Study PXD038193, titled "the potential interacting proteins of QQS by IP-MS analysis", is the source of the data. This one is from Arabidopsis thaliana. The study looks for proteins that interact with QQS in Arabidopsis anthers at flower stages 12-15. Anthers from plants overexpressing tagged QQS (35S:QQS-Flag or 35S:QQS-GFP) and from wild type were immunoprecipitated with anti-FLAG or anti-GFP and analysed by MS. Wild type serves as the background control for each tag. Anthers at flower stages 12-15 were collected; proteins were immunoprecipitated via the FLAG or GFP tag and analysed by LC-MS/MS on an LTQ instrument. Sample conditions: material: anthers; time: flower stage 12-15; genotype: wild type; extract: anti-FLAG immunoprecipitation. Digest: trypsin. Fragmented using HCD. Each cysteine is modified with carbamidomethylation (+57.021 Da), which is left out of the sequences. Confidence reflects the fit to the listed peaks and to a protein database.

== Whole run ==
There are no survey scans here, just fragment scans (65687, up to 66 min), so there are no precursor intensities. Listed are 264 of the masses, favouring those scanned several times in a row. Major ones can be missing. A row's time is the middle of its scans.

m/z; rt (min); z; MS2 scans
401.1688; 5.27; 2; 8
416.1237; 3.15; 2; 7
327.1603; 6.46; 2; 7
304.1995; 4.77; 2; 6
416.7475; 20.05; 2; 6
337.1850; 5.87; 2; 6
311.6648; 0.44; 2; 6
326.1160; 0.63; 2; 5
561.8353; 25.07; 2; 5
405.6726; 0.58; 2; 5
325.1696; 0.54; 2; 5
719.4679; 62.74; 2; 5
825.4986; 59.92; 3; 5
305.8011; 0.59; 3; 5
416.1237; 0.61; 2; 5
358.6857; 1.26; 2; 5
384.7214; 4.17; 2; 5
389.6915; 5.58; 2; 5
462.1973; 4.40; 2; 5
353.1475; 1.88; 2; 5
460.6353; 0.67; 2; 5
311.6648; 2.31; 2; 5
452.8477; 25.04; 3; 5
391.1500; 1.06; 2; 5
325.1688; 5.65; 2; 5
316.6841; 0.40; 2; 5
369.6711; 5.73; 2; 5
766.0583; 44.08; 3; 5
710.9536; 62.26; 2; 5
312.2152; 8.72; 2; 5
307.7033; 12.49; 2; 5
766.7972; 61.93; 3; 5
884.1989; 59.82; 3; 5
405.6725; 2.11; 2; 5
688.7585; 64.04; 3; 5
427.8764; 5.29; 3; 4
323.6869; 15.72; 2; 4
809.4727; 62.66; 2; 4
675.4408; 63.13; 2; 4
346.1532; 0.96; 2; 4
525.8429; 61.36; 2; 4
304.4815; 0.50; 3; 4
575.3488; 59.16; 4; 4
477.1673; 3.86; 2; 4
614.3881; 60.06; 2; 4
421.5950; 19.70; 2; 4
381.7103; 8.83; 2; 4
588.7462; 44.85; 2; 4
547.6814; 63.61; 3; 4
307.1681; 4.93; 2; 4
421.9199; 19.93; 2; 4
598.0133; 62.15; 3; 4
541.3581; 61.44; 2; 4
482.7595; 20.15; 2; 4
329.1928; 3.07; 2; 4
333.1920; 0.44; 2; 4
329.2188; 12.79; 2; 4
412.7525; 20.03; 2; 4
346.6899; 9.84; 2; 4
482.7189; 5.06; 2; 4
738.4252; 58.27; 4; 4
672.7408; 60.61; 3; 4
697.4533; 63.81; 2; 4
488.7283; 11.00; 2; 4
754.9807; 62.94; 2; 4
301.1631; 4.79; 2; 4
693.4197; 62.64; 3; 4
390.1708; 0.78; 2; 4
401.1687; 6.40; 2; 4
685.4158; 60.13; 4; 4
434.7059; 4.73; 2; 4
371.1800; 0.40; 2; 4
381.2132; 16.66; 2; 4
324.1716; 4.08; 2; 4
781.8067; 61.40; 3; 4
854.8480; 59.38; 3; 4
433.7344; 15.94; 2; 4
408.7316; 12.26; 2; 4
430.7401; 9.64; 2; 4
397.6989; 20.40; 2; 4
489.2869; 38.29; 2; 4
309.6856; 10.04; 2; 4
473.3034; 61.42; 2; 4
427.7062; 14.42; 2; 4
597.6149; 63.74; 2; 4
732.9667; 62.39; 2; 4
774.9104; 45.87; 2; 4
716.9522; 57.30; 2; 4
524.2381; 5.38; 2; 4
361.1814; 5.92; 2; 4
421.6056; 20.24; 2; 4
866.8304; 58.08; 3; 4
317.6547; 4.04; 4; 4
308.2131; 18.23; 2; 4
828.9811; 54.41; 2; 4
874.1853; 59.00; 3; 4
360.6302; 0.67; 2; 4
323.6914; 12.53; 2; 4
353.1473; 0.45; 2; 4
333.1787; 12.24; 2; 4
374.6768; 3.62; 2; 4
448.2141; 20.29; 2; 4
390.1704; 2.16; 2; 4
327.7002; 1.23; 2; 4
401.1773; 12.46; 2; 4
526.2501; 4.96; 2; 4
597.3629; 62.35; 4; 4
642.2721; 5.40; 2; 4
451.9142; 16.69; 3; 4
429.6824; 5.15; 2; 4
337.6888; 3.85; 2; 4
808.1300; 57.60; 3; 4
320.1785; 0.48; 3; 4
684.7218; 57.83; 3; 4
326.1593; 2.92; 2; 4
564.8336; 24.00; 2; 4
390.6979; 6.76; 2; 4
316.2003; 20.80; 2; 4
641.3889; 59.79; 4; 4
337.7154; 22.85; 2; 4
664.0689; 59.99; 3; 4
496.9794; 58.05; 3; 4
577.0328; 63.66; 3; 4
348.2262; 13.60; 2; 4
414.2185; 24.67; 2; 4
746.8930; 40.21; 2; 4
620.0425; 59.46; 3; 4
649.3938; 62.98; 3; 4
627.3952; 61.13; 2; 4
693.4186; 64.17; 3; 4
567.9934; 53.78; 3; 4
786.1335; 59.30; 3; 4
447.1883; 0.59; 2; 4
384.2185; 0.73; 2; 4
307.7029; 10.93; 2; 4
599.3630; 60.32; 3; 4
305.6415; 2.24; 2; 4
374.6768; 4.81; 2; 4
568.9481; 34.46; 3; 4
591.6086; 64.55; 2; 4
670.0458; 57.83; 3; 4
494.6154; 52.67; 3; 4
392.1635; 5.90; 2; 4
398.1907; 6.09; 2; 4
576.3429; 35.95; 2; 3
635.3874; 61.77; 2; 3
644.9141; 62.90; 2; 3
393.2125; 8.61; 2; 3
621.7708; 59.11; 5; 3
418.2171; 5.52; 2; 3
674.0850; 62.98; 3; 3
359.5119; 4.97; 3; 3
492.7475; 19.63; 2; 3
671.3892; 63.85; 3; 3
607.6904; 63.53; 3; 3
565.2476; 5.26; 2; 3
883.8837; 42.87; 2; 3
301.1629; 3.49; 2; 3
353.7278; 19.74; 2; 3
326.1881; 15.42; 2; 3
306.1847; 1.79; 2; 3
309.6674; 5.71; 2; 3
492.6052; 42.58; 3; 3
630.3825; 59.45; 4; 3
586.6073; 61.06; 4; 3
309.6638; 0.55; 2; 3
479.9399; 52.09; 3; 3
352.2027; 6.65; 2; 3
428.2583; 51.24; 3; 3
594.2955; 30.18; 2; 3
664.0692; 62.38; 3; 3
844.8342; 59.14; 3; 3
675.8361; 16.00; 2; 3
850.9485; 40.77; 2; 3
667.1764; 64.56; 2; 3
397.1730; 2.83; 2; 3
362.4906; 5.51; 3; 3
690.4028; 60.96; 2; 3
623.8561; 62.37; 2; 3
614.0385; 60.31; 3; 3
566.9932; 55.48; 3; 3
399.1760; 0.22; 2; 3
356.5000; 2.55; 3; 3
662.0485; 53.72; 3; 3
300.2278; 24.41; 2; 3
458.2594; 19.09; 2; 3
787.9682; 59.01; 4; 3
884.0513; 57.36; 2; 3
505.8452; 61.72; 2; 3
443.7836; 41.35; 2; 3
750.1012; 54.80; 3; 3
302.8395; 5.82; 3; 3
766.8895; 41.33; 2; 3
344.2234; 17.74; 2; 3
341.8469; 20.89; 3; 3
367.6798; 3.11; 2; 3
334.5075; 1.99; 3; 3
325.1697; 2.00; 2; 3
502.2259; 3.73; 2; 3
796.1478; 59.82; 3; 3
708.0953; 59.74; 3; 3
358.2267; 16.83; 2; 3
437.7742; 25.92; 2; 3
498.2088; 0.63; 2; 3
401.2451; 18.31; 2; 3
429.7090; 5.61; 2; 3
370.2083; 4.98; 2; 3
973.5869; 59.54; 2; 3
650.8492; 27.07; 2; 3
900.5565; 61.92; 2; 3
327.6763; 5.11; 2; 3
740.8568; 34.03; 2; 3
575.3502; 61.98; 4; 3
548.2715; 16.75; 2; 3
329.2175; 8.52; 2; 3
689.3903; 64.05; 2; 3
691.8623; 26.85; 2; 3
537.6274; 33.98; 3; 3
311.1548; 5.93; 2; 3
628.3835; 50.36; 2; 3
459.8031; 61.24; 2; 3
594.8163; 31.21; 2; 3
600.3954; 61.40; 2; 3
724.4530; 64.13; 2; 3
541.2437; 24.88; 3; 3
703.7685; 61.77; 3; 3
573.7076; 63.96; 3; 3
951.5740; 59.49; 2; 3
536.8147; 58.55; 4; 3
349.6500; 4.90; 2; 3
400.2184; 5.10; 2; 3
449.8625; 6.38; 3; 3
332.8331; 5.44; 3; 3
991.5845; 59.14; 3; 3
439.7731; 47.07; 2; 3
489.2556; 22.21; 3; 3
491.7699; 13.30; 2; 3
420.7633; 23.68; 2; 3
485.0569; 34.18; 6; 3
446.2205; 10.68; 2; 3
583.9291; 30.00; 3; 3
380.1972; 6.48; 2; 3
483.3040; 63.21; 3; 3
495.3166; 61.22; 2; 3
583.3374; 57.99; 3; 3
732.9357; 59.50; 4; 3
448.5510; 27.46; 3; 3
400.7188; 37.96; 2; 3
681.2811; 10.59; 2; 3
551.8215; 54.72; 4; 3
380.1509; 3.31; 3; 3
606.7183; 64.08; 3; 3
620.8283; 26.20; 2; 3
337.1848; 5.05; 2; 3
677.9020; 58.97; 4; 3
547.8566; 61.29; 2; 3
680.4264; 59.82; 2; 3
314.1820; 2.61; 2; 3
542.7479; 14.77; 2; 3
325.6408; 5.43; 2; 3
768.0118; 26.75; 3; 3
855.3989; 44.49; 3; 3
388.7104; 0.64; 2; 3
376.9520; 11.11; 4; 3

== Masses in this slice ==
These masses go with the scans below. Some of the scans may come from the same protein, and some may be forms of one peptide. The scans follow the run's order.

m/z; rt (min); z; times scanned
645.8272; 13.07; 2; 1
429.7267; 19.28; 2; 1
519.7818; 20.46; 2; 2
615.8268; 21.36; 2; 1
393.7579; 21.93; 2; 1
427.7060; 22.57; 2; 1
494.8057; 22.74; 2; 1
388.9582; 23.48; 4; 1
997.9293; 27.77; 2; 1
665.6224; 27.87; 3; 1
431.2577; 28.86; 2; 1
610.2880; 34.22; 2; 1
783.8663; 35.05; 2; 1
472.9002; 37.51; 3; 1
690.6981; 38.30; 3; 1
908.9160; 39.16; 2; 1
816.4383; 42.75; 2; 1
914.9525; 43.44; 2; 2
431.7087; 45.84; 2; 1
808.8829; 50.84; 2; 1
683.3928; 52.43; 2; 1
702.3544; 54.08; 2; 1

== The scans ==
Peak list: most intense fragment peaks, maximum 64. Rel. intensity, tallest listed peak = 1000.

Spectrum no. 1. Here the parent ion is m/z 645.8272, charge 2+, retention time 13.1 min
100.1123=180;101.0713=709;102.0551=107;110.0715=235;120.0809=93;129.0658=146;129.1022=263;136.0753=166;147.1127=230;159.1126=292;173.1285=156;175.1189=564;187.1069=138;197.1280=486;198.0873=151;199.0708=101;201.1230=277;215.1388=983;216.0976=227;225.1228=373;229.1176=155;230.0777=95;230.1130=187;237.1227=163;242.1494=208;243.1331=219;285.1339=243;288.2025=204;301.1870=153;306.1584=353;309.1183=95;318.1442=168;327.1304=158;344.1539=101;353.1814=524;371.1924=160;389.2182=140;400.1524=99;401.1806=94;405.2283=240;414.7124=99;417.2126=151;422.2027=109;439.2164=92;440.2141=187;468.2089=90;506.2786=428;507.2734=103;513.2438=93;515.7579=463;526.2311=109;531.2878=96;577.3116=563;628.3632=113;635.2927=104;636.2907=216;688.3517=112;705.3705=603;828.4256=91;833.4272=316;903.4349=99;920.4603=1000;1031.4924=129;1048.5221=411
Fragment ions: 175.1189: y1 +R, 306.1584: y2 +M, 405.2283: y3 +V, 506.2786: y4 +T, 577.3116: y5 +A, 705.3705: y6 +Q, 833.4272: y7 +Q, 417.2126: y7^2, 920.4603: y8 +S, 1048.5221: y9 +Q, 243.1331: b2 +EI, 371.1924: b3 +Q, 688.3517: y6-17, 903.4349: y8-17, 1031.4924: y9-17, 515.7579: y9-18^2, 225.1228: b2-18, 353.1814: b3-18, 440.2141: b4-18, 102.0551: a1, 215.1388: a2, 173.1285: internal TV-28, 198.0873: internal QS-18, 201.1230: internal TV, 216.0976: internal QS, 242.1494: internal IQ, 344.1539: internal QSQ, 101.0713: Imm-Q
Suggested sequence: EIQSQQATVMR [very strong, 99%]

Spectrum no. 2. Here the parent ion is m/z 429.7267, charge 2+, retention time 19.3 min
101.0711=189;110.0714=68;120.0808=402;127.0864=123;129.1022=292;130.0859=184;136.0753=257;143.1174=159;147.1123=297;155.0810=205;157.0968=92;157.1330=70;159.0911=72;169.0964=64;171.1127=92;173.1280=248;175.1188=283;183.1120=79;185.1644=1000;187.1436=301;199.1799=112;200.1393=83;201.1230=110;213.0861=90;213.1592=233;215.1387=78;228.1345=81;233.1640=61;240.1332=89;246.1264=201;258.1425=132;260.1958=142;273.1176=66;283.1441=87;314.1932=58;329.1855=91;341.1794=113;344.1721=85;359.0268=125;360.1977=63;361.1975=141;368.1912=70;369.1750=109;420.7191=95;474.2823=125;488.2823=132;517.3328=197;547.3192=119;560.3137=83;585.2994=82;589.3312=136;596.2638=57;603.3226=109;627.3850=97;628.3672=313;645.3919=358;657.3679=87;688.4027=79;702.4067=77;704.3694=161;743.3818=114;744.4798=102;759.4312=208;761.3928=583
Fragment ions: 175.1188: y1 +R, 361.1975: y2 +W, 474.2823: y3 +I, 603.3226: y4 +E, 704.3694: y5 +T, 761.3928: y6 +G, 155.0810: b2 +PG, 344.1721: y2-17, 743.3818: y6-18, 127.0864: a2, 228.1345: a3, 420.7191: precursor-18^2, 159.0911: Imm-W
Suggested sequence: PGTEIWR [very strong, 99%]

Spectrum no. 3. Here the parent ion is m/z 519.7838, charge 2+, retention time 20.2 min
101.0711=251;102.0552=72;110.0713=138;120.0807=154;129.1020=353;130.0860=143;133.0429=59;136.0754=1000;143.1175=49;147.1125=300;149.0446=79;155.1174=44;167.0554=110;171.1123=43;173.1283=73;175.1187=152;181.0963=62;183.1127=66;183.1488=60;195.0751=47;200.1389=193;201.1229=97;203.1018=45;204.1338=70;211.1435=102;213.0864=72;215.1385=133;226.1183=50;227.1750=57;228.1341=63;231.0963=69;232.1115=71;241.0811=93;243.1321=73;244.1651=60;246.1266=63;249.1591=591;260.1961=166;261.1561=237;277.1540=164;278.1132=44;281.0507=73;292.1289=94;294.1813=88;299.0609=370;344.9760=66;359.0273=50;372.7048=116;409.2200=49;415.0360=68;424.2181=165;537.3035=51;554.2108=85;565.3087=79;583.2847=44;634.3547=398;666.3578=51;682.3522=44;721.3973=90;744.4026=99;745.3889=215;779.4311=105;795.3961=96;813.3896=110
Fragment ions: 147.1125: y1 +K, 261.1561: y2 +N, 424.2181: y3 +Y, 537.3035: y4 +L, 634.3547: y5 +P, 277.1540: b2 +LY, 129.1020: y1-18, 130.0860: y1-17, 745.3889: y6-17, 249.1591: a2, 101.0711: Imm-Q, 136.0754: Imm-Y
Suggested sequence: LYQPLYNK [very strong, 99%]

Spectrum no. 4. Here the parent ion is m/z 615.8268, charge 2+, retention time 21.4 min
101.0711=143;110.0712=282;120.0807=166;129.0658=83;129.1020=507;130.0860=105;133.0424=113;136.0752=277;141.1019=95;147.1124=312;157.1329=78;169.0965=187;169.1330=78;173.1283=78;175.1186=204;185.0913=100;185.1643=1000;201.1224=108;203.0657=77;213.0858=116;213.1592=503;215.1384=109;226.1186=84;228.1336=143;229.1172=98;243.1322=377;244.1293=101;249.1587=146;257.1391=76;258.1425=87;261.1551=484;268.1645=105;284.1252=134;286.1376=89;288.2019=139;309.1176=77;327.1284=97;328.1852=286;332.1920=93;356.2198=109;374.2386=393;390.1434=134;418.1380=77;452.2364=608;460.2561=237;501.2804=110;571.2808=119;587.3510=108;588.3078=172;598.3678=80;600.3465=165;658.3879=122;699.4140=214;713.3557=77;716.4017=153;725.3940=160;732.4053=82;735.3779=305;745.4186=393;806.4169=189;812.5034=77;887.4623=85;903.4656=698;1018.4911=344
Fragment ions: 147.1124: y1 +K, 332.1920: y3 +GQ, 588.3078: y6 +QGA, 735.3779: y7 +F, 806.4169: y8 +A, 903.4656: y9 +P, 452.2364: y9^2, 1018.4911: y10 +D, 213.1592: b2 +VL, 328.1852: b3 +D, 129.1020: y1-18, 130.0860: y1-17, 258.1425: y2-17, 571.2808: y6-17, 185.1643: a2, 129.0658: internal GA, 141.1019: internal PA-28, 169.0965: internal PA, 185.0913: internal DP-28, 201.1224: internal LD-28, 213.0858: internal DP, 229.1172: internal LD, 284.1252: internal DPA, 101.0711: Imm-Q, 120.0807: Imm-F
Suggested sequence: VLDPAFQGAGQK [very strong, 99%]

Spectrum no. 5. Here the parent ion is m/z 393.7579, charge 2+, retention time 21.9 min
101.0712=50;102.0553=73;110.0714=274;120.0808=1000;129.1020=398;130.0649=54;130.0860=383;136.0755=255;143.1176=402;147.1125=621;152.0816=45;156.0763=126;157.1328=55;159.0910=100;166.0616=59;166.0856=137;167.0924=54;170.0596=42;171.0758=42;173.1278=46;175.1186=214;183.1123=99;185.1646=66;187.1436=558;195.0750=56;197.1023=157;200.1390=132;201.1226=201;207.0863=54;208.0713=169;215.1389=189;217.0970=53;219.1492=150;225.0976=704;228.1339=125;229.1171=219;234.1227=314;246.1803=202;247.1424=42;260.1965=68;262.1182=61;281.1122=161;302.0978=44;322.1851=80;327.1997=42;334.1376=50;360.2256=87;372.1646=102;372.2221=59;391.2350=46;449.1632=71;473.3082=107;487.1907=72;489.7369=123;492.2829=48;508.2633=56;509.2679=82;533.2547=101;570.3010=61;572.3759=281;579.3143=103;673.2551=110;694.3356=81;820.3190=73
Fragment ions: 147.1125: y1 +K, 246.1803: y2 +V, 360.2256: y4 +GG, 473.3082: y5 +L, 572.3759: y6 +V, 215.1389: b2 +TL, 129.1020: y1-18, 130.0860: y1-17, 187.1436: a2, 228.1339: internal LGG, 327.1997: internal VLGG
Suggested sequence: TLVLGGVK [moderate, 75%] or ITVNLVK [very weak, 25%]
The fragments do not clearly separate these candidates.

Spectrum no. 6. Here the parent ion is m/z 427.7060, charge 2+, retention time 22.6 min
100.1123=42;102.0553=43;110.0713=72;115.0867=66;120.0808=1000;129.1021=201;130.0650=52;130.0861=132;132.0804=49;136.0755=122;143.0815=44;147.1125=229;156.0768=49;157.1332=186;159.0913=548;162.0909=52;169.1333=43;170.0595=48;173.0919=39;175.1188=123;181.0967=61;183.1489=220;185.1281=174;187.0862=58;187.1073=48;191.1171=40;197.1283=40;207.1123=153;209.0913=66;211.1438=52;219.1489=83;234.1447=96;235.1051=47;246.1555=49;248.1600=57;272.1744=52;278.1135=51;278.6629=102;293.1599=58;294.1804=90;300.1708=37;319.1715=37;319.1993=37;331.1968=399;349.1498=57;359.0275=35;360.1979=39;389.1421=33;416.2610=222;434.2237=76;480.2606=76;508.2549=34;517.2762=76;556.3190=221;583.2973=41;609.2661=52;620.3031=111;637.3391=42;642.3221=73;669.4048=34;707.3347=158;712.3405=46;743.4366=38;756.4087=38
Fragment ions: 147.1125: y1 +K, 248.1600: y2 +T, 319.1993: y3 +A, 434.2237: y4 +D, 620.3031: y5 +W, 707.3347: y6 +S, 235.1051: b2 +FS, 129.1021: y1-18, 130.0861: y1-17, 207.1123: a2, 389.1421: internal SWD, 120.0808: Imm-F, 159.0913: Imm-W
Suggested sequence: FSWDATK [very strong, 99%]

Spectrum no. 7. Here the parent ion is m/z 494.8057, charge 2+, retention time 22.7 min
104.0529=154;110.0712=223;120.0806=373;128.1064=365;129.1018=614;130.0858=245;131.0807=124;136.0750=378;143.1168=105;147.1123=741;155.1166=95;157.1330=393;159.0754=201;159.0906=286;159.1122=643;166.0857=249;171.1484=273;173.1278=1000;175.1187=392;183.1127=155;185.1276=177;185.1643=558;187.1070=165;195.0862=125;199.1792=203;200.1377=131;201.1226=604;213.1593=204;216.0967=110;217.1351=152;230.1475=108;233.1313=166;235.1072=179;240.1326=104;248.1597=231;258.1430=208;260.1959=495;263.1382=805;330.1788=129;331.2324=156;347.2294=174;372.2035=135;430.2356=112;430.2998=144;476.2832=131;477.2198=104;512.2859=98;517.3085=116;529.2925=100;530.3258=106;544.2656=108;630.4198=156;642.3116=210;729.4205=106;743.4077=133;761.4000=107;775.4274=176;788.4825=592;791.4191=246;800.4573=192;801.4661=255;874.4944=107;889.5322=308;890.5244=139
Fragment ions: 147.1123: y1 +K, 260.1959: y2 +I, 331.2324: y3 +A, 430.2998: y4 +V, 630.4198: y6 +SI, 788.4825: y8 +GT, 889.5322: y9 +T, 201.1226: b2 +VT, 258.1430: b3 +G, 129.1018: y1-18, 130.0858: y1-17, 183.1127: b2-18, 240.1326: b3-18, 173.1278: a2, 230.1475: a3
Suggested sequence: VTGTSIVAIK [very strong, 99%]

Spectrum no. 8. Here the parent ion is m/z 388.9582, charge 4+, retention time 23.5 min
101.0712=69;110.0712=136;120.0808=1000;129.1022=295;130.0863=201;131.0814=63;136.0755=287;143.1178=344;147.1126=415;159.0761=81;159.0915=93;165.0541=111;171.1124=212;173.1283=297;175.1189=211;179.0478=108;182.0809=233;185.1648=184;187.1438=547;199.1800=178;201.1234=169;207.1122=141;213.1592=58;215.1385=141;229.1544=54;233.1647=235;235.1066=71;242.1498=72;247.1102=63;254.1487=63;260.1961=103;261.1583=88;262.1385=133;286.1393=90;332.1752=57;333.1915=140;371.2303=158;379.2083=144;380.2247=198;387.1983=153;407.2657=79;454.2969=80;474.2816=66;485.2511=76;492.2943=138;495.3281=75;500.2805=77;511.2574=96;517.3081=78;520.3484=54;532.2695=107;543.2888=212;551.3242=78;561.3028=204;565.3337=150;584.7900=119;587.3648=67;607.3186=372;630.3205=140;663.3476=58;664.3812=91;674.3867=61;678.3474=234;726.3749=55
Fragment ions: 147.1126: y1 +K, 262.1385: y2 +D, 726.3749: y6, 511.2574: y9^2 +GTH, 584.7900: y10^2 +F, 159.0761: b2 +AS, 129.1022: y1-18, 130.0863: y1-17, 254.1487: b3-18, 131.0814: a2, 110.0712: Imm-H, 120.0808: Imm-F
Suggested sequence: ASLLFGTHHVVEDK [strong, 90%]

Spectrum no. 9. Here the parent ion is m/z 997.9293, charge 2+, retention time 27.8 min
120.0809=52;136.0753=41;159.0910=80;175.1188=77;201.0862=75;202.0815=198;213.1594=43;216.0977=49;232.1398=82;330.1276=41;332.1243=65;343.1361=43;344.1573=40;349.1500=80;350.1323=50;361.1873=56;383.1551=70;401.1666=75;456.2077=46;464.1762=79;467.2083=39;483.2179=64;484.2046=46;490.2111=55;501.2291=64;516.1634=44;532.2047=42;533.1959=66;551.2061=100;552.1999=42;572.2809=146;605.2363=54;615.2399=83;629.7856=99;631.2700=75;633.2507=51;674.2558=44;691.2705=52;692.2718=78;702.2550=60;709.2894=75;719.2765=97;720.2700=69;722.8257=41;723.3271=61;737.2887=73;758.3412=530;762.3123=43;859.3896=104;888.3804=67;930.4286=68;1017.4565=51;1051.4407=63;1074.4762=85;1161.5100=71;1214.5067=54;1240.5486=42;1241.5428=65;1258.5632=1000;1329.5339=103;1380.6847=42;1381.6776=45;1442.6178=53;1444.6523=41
Fragment ions: 175.1188: y1 +R, 232.1398: y2 +G, 758.3412: y7, 859.3896: y8 +T, 930.4286: y9 +A, 1017.4565: y10 +S, 1074.4762: y11 +G, 1161.5100: y12 +S, 1258.5632: y13 +P, 629.7856: y13^2, 1444.6523: y14 +W, 722.8257: y14^2, 202.0815: b2 +SN, 349.1500: b3 +F, 464.1762: b4 +D, 551.2061: b5 +S, 737.2887: b6 +W, 344.1573: y3-17, 1240.5486: y13-18, 1241.5428: y13-17, 888.3804: y17-18^2, 332.1243: b3-17, 533.1959: b5-18, 719.2765: b6-18, 709.2894: a6, 216.0977: internal GSA, 350.1323: internal FDS, 501.2291: internal PSGSAT, 120.0809: Imm-F, 159.0910: Imm-W, 723.3271: y14^2 iso1
Suggested sequence: SNFDSWPSGSATPGNEEGR [very strong, 99%]

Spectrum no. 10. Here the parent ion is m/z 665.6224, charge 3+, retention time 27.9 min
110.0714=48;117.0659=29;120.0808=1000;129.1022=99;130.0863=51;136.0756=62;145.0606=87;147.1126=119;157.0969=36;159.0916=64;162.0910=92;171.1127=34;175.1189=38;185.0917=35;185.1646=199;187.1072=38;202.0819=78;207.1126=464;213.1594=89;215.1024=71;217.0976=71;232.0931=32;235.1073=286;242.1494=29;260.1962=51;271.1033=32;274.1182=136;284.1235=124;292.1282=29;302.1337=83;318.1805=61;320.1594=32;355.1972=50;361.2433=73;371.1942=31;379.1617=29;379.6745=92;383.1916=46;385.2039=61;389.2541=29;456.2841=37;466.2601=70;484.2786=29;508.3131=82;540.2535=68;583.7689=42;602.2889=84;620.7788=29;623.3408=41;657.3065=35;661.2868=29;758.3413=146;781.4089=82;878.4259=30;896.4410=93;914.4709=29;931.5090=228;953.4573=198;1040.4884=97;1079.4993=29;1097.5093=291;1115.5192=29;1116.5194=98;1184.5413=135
Same neutral mass as scan 9, at another charge and at about the same time. Shared peaks include scan 9's b2, y1 and y7.
Fragment ions: 175.1189: y1 +R, 661.2868: y6, 758.3413: y7 +P, 379.6745: y7^2, 202.0819: b2 +SN, 620.7788: y13-18^2, 232.0931: internal SGS, 120.0808: Imm-F, 159.0916: Imm-W
Suggested sequence: SNFDSWPSGSATPGNEEGR [weak, 60%] or something unlisted [weak, 40%]

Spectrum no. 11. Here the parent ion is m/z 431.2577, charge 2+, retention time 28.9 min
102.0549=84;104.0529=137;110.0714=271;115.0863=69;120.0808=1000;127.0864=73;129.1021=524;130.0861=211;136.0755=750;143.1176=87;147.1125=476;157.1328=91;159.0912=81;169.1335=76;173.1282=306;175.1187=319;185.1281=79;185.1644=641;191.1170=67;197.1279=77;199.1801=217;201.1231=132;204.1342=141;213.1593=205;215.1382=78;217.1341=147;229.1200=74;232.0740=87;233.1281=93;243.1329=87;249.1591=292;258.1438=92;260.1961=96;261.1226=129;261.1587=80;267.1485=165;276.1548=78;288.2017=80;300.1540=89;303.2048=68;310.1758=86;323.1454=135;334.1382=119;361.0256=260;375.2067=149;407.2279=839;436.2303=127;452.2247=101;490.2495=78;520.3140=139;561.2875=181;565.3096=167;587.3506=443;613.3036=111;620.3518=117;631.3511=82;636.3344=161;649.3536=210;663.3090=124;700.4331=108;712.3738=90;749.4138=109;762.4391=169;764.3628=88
Fragment ions: 147.1125: y1 +K, 260.1961: y2 +I, 520.3140: y4 +M(+15.99)L, 649.3536: y5 +E, 762.4391: y6 +I, 213.1593: b2 +VI, 129.1021: y1-18, 130.0861: y1-17, 631.3511: y5-18, 185.1644: a2, 102.0549: Imm-E, 104.0529: Imm-M
Suggested sequence: VIEM(+15.99)LIK [very strong, 99%]

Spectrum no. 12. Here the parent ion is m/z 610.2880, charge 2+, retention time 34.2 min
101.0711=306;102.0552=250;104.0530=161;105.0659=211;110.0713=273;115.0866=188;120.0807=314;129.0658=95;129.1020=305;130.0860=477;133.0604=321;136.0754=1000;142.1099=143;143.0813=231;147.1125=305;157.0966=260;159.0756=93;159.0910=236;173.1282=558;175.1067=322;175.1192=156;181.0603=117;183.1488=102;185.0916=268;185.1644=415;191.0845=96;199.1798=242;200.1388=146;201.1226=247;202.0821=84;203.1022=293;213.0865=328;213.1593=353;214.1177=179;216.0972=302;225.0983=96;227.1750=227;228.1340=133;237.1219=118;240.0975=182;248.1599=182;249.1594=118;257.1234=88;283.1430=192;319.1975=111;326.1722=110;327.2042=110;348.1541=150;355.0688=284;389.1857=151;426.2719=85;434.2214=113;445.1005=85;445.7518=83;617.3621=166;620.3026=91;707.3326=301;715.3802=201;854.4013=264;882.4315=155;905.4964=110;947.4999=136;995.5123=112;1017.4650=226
Relative to scan 6, this peptide measures about 365.16 Da heavier. Shared peaks include that scan's y1, y2, y3, y4, y5 and y6.
Fragment ions: 147.1125: y1 +K, 248.1599: y2 +T, 319.1975: y3 +A, 434.2214: y4 +D, 620.3026: y5 +W, 707.3326: y6 +S, 854.4013: y7 +F, 1017.4650: y8 +Y, 203.1022: b2 +TT, 129.1020: y1-18, 130.0860: y1-17, 185.0916: b2-18, 348.1541: b3-18, 175.1067: a2, 120.0807: Imm-F, 136.0754: Imm-Y, 159.0910: Imm-W
Suggested sequence: TTYFSWDATK [very strong, 99%]

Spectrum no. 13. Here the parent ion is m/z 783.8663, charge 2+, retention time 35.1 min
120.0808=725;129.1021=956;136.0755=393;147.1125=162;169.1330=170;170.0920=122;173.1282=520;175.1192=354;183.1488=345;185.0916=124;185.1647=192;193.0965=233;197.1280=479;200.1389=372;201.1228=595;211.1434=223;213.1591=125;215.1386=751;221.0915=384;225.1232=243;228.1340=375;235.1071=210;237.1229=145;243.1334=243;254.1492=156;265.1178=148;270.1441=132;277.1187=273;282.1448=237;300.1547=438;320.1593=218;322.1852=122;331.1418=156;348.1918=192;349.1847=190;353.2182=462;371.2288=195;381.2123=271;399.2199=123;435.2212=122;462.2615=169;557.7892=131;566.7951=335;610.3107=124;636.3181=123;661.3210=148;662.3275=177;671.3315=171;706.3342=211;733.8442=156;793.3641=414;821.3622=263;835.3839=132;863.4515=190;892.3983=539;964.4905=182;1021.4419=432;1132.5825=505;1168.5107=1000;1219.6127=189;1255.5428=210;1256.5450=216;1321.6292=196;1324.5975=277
Fragment ions: 175.1192: y1 +R, 349.1847: y3 +SS, 462.2615: y4 +I, 706.3342: y6 +ED, 821.3622: y7 +D, 892.3983: y8 +A, 1021.4419: y9 +E, 1168.5107: y10 +F, 1324.5975: y12 +GV, 243.1334: b2 +EI, 300.1547: b3 +G, 399.2199: b4 +V, 225.1232: b2-18, 282.1448: b3-18, 381.2123: b4-18, 215.1386: a2, 371.2288: a4, 120.0808: Imm-F
Suggested sequence: EIGVFEADEDISSR [very strong, 99%]

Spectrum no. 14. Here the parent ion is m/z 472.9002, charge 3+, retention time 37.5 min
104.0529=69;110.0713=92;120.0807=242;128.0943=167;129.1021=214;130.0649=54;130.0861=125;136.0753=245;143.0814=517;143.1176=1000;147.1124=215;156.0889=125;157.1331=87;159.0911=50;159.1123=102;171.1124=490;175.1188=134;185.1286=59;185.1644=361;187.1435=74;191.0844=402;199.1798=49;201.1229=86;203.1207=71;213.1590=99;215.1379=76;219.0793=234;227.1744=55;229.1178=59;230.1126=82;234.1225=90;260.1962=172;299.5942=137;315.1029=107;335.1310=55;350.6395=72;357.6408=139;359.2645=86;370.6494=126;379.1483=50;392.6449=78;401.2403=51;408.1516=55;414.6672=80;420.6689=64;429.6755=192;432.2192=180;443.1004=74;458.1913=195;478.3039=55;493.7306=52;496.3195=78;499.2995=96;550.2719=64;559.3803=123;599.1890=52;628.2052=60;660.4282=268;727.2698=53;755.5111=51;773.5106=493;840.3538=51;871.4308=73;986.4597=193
Fragment ions: 147.1124: y1 +K, 260.1962: y2 +L, 359.2645: y3 +V, 496.3195: y4 +H, 871.4308: y7 +MED, 986.4597: y8 +D, 493.7306: y8^2, 550.2719: y9^2 +I, 219.0793: b2 +SM, 129.1021: y1-18, 130.0861: y1-17, 191.0844: a2, 104.0529: Imm-M, 110.0713: Imm-H
Suggested sequence: SMVIDMEDHVLK [very strong, 99%]

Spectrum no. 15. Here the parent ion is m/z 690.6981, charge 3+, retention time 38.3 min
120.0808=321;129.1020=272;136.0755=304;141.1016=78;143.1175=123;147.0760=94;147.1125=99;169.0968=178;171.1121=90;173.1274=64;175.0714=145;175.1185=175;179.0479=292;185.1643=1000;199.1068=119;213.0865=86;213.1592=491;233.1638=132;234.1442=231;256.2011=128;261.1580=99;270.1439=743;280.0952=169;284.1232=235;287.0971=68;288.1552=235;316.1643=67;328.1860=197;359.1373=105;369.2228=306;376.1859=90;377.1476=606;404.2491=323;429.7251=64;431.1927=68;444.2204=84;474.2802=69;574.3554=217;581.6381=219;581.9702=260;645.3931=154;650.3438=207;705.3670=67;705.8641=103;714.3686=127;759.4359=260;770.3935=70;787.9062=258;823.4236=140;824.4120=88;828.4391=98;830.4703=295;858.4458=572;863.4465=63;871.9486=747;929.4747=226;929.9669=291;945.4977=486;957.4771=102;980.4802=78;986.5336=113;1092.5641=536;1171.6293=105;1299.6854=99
Compared with scan 4, the neutral mass is about 839.43 Da heavier. Shared peaks include that scan's b2 and b3. Shifted by that mass, divided by the ion's charge: that scan's y1 to 986.5336 (y8 here), y3 to 1171.6293 (y10 here), y9^2 to 871.9486 (y16^2 here).
Fragment ions: 175.1185: y1 +R, 474.2802: y3 +IW, 858.4458: y7, 429.7251: y7^2, 986.5336: y8 +K, 1171.6293: y10 +GQ, 1299.6854: y12 +GA, 650.3438: y12^2, 714.3686: y13^2 +Q, 787.9062: y14^2 +F, 823.4236: y15^2 +A, 871.9486: y16^2 +P, 581.6381: y16^3, 929.4747: y17^2 +D, 213.1592: b2 +VL, 328.1860: b3 +D, 705.3670: y13-18^2, 705.8641: y13-17^2, 863.4465: y16-17^2, 185.1643: a2, 284.1232: internal DPA, 316.1643: internal PAF, 431.1927: internal DPAF, 444.2204: internal PAFQ, 120.0808: Imm-F, 581.9702: y16^3 iso1
Suggested sequence: VLDPAFQGAGQKPGTEIWR [very strong, 99%]
Probably co-isolated: SSIFDANAGIGLSK (2+), giving 147.1125: y1, 175.0714: b2, 234.1442: y2, 288.1552: b3, 404.2491: y4, 574.3554: y6, 645.3931: y7, 759.4359: y8, 830.4703: y9, 945.4977: y10, 1092.5641: y11

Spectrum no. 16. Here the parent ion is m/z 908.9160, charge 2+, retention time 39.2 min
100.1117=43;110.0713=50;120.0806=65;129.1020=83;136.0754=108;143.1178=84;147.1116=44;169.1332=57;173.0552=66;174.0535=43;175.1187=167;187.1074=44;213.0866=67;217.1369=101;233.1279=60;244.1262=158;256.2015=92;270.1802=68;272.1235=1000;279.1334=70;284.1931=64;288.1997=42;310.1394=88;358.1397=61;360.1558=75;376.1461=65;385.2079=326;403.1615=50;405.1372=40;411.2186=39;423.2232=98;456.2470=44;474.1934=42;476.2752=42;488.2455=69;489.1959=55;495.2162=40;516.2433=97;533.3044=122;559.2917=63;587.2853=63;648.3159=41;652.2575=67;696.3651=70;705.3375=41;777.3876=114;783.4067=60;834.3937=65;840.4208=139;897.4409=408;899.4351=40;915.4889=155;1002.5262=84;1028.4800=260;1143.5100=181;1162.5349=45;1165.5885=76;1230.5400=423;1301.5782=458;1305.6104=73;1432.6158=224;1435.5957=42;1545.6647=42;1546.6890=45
Fragment ions: 175.1187: y1 +R, 288.1997: y2 +L, 533.3044: y5 +GST, 696.3651: y6 +Y, 840.4208: y8 +GS, 897.4409: y9 +G, 1028.4800: y10 +M, 1143.5100: y11 +D, 1230.5400: y12 +S, 1301.5782: y13 +A, 1432.6158: y14 +M, 173.0552: b2 +DG, 272.1235: b3 +V, 385.2079: b4 +L, 516.2433: b5 +M, 587.2853: b6 +A, 244.1262: a3, 559.2917: a6, 270.1802: internal GVL, 136.0754: Imm-Y
Suggested sequence: DGVLMASDMGGSYGSTLR [very strong, 99%]

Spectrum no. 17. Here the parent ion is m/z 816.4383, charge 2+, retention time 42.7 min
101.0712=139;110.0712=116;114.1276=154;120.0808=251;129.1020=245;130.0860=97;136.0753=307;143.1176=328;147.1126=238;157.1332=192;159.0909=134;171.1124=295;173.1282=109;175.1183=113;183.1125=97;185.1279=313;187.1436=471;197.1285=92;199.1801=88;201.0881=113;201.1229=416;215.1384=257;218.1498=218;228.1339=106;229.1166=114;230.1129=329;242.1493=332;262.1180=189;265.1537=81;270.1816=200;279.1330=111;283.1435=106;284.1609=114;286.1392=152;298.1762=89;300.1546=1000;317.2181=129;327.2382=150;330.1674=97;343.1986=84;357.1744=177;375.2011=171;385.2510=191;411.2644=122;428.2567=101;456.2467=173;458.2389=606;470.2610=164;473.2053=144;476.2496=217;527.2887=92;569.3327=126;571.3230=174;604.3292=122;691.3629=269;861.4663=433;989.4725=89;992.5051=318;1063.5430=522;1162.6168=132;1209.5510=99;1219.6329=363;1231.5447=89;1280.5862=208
Fragment ions: 147.1126: y1 +K, 218.1498: y2 +A, 317.2181: y3 +V, 604.3292: y6 +GTE, 691.3629: y7 +S, 861.4663: y9 +GI, 992.5051: y10 +M, 1063.5430: y11 +A, 1162.6168: y12 +V, 1219.6329: y13 +G, 185.1279: b2 +LA, 300.1546: b3 +D, 470.2610: b5 +IG, 569.3327: b6 +V, 129.1020: y1-18, 130.0860: y1-17, 201.1229: y2-17, 157.1332: a2, 228.1339: internal GVA, 270.1816: internal IGV, 286.1392: internal DIG, 330.1674: internal TEV, 357.1744: internal ADIG
Suggested sequence: LADIGVAMGISGTEVAK [very strong, 99%]

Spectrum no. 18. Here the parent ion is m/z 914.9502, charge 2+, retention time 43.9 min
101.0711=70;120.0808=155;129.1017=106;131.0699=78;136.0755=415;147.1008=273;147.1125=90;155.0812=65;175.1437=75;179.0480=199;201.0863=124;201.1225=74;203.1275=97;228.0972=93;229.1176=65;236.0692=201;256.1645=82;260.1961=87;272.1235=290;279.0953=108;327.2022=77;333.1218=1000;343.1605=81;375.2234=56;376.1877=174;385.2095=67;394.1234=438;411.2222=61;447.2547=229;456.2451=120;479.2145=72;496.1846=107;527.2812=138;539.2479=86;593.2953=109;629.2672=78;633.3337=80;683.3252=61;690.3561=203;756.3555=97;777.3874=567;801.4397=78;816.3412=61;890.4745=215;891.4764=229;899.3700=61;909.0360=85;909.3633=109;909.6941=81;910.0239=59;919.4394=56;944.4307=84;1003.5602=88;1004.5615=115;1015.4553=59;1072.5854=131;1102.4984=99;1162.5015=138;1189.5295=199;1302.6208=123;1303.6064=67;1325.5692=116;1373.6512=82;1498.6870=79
Fragment ions: 147.1125: y1 +K, 683.3252: y7, 944.4307: y9 +FN, 1102.4984: y11 +SA, 1189.5295: y12 +S, 1302.6208: y13 +L, 1373.6512: y14 +A, 201.0863: b2 +AE, 272.1235: b3 +A, 385.2095: b4 +L, 456.2451: b5 +A, 527.2812: b6 +A, 129.1017: y1-18, 1303.6064: b14-17, 120.0808: Imm-F
Suggested sequence: AEALAALSSAFNSSSSSTK [very strong, 99%]

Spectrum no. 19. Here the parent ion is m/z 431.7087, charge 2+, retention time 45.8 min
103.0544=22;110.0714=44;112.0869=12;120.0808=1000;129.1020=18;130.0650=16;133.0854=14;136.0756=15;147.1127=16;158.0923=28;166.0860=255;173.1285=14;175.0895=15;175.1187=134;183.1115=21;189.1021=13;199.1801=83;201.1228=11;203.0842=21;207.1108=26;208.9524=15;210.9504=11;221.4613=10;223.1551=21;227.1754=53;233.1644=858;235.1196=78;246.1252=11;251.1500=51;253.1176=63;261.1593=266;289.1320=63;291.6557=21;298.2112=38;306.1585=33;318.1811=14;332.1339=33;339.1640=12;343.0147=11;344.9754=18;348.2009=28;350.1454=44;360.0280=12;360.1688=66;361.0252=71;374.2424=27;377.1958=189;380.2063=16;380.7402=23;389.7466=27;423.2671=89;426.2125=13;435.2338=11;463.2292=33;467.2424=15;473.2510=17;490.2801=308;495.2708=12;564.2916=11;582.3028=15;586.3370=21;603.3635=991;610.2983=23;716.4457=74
Fragment ions: nothing assigned
Suggested sequence: no reliable match

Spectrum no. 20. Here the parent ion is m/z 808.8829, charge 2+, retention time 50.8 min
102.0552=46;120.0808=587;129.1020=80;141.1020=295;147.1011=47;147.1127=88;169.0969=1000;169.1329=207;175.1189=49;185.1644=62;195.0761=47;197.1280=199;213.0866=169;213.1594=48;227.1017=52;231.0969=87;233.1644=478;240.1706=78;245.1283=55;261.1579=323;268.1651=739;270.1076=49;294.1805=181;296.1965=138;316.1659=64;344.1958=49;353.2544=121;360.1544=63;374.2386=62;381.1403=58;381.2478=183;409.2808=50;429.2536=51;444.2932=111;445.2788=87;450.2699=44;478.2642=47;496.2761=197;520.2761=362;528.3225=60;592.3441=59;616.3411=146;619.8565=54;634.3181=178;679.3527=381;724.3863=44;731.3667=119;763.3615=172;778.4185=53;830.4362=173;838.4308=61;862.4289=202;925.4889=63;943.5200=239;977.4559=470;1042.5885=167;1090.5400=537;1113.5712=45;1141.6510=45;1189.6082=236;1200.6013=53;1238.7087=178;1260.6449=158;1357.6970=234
Fragment ions: 147.1127: y1 +K, 261.1579: y3 +GG, 374.2386: y4 +L, 445.2788: y5 +A, 592.3441: y6 +F, 778.4185: y7 +W, 925.4889: y8 +F, 1113.5712: y10 +ST, 1200.6013: y11 +S, 129.1020: y1-18, 270.1076: b3-18, 102.0552: a1, 120.0808: Imm-F
Suggested sequence: EGTESSTFWFALGGK [moderate, 80%] or ETGESSTFWFALGGK [very weak, 10%]
The order of two neighbouring residues is in doubt.
Probably co-isolated: IFPAVLDVENPEFK (2+), giving 294.1805: y2, 520.2761: y4, 634.3181: y5, 763.3615: y6, 862.4289: y7, 977.4559: y8, 1090.5400: y9, 1189.6082: y10, 1260.6449: y11, 1357.6970: y12

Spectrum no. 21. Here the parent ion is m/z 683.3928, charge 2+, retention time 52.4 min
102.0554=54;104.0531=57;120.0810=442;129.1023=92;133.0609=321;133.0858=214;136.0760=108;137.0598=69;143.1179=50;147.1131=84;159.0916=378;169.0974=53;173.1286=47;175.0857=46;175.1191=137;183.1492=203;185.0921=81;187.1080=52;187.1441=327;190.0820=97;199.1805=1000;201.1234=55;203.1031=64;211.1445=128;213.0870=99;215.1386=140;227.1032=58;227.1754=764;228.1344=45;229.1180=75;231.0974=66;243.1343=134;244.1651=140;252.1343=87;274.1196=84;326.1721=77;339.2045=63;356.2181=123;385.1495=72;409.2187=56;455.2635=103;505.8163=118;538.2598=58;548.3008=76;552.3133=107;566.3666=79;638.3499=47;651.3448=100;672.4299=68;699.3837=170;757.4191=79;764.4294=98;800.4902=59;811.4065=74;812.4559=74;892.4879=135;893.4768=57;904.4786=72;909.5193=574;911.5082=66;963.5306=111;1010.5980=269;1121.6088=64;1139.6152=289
Fragment ions: 175.1191: y1 +R, 552.3133: y4 +TYL, 699.3837: y5 +F, 909.5193: y7 +PI, 455.2635: y7^2, 1139.6152: y9 +ET, 227.1754: b2 +LL, 356.2181: b3 +E, 892.4879: y7-17, 1121.6088: y9-18, 199.1805: a2, 183.1492: internal PI-28, 203.1031: internal ET-28, 211.1445: internal PI, 213.0870: internal ET-18, 215.1386: internal LE-28, 231.0974: internal ET, 243.1343: internal LE, 102.0554: Imm-E, 120.0810: Imm-F, 136.0760: Imm-Y
Suggested sequence: LLETPIFTYLR [very strong, 99%]

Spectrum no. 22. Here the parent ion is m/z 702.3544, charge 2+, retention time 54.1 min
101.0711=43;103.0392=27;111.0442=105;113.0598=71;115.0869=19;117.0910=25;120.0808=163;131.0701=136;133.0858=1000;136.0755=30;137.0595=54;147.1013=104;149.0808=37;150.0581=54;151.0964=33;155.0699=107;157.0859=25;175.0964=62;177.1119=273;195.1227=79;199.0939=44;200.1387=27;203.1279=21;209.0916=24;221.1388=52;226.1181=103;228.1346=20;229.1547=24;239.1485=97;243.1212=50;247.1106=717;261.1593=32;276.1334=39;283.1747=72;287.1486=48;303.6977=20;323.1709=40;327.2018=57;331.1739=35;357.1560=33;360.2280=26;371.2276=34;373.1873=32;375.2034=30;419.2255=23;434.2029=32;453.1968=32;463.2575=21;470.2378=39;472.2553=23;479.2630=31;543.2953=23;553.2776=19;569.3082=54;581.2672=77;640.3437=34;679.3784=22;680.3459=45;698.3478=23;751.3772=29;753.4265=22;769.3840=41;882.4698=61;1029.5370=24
Fragment ions: 150.0581: y1 +M, 247.1106: y2 +P, 698.3478: b6, 769.3840: b7 +A, 882.4698: b8 +L, 1029.5370: b9 +F, 357.1560: y3-18, 209.0916: b2-18, 434.2029: b4-18, 581.2672: b5-18, 751.3772: b7-18, 323.1709: internal PPQ, 373.1873: internal PQF, 375.2034: internal QFV, 470.2378: internal PPQF, 472.2553: internal PQFV, 569.3082: internal PPQFV, 640.3437: internal PPQFVA, 101.0711: Imm-Q, 120.0808: Imm-F
Suggested sequence: EPPQFVALFQPM [very strong, 99%]

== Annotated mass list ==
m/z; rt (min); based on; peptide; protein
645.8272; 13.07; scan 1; EIQSQQATVMR; ECA4 (or a close relative)
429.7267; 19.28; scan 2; PGTEIWR; VLN2 (or a close relative)
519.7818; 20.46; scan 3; LYQPLYNK; NAP1;3
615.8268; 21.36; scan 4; VLDPAFQGAGQK; VLN2
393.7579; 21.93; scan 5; TLVLGGVK (uncertain); PBG1, if the peptide is right
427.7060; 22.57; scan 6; FSWDATK; VLN2
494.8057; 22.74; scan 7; VTGTSIVAIK; PBG1
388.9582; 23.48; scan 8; ASLLFGTHHVVEDK; VLN2
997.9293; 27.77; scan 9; SNFDSWPSGSATPGNEEGR; VLN2
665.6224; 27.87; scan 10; SNFDSWPSGSATPGNEEGR (uncertain); VLN2, if the peptide is right
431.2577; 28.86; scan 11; VIEM(+15.99)LIK; VAC14
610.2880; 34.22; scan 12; TTYFSWDATK; VLN2
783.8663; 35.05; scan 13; EIGVFEADEDISSR; ECA4 (or a close relative)
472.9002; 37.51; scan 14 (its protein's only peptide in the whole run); SMVIDMEDHVLK; Major latex protein-like (Q9LIM9) (rests on one peptide)
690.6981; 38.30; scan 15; VLDPAFQGAGQKPGTEIWR; VLN2
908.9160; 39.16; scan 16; DGVLMASDMGGSYGSTLR; PBG1
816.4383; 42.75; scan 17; LADIGVAMGISGTEVAK; ECA4 (or a close relative)
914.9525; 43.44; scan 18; AEALAALSSAFNSSSSSTK; VLN2
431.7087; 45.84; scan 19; not assigned; -
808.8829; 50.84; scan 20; EGTESSTFWFALGGK (uncertain); VLN2, if the peptide is right
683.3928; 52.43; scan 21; LLETPIFTYLR; VAC14
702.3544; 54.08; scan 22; EPPQFVALFQPM; VLN2

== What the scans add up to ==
- Scans 1, 13 and 17: 3 peptides of Calcium-transporting ATPase 4, endoplasmic reticulum-type (ECA4, Q9XES1). These scans cover residues 146-156, 666-679 and 741-757 of its 1061 residues. Each could also come from a close relative.
- Scans 2, 4, 6, 8, 9, 12, 15, 18 and 22: 9 peptides of Villin-2 (VLN2, O81644). These scans cover residues 5-23, 337-355, 477-488, 712-721, 733-746 and 794-812 of its 976 residues. 1 of the peptides could also come from a close relative. Scans 10 and 20 may belong here too.
- Scans 7 and 16: 2 peptides of Proteasome subunit beta type-4 (PBG1, Q7DLR9). These scans cover residues 29-38 and 41-58 of its 246 residues. Scan 5 may belong here too.
- Scans 11 and 21: 2 peptides of Protein VAC14 homolog (VAC14, Q9ZU97). These scans cover residues 50-56 and 558-568 of its 743 residues.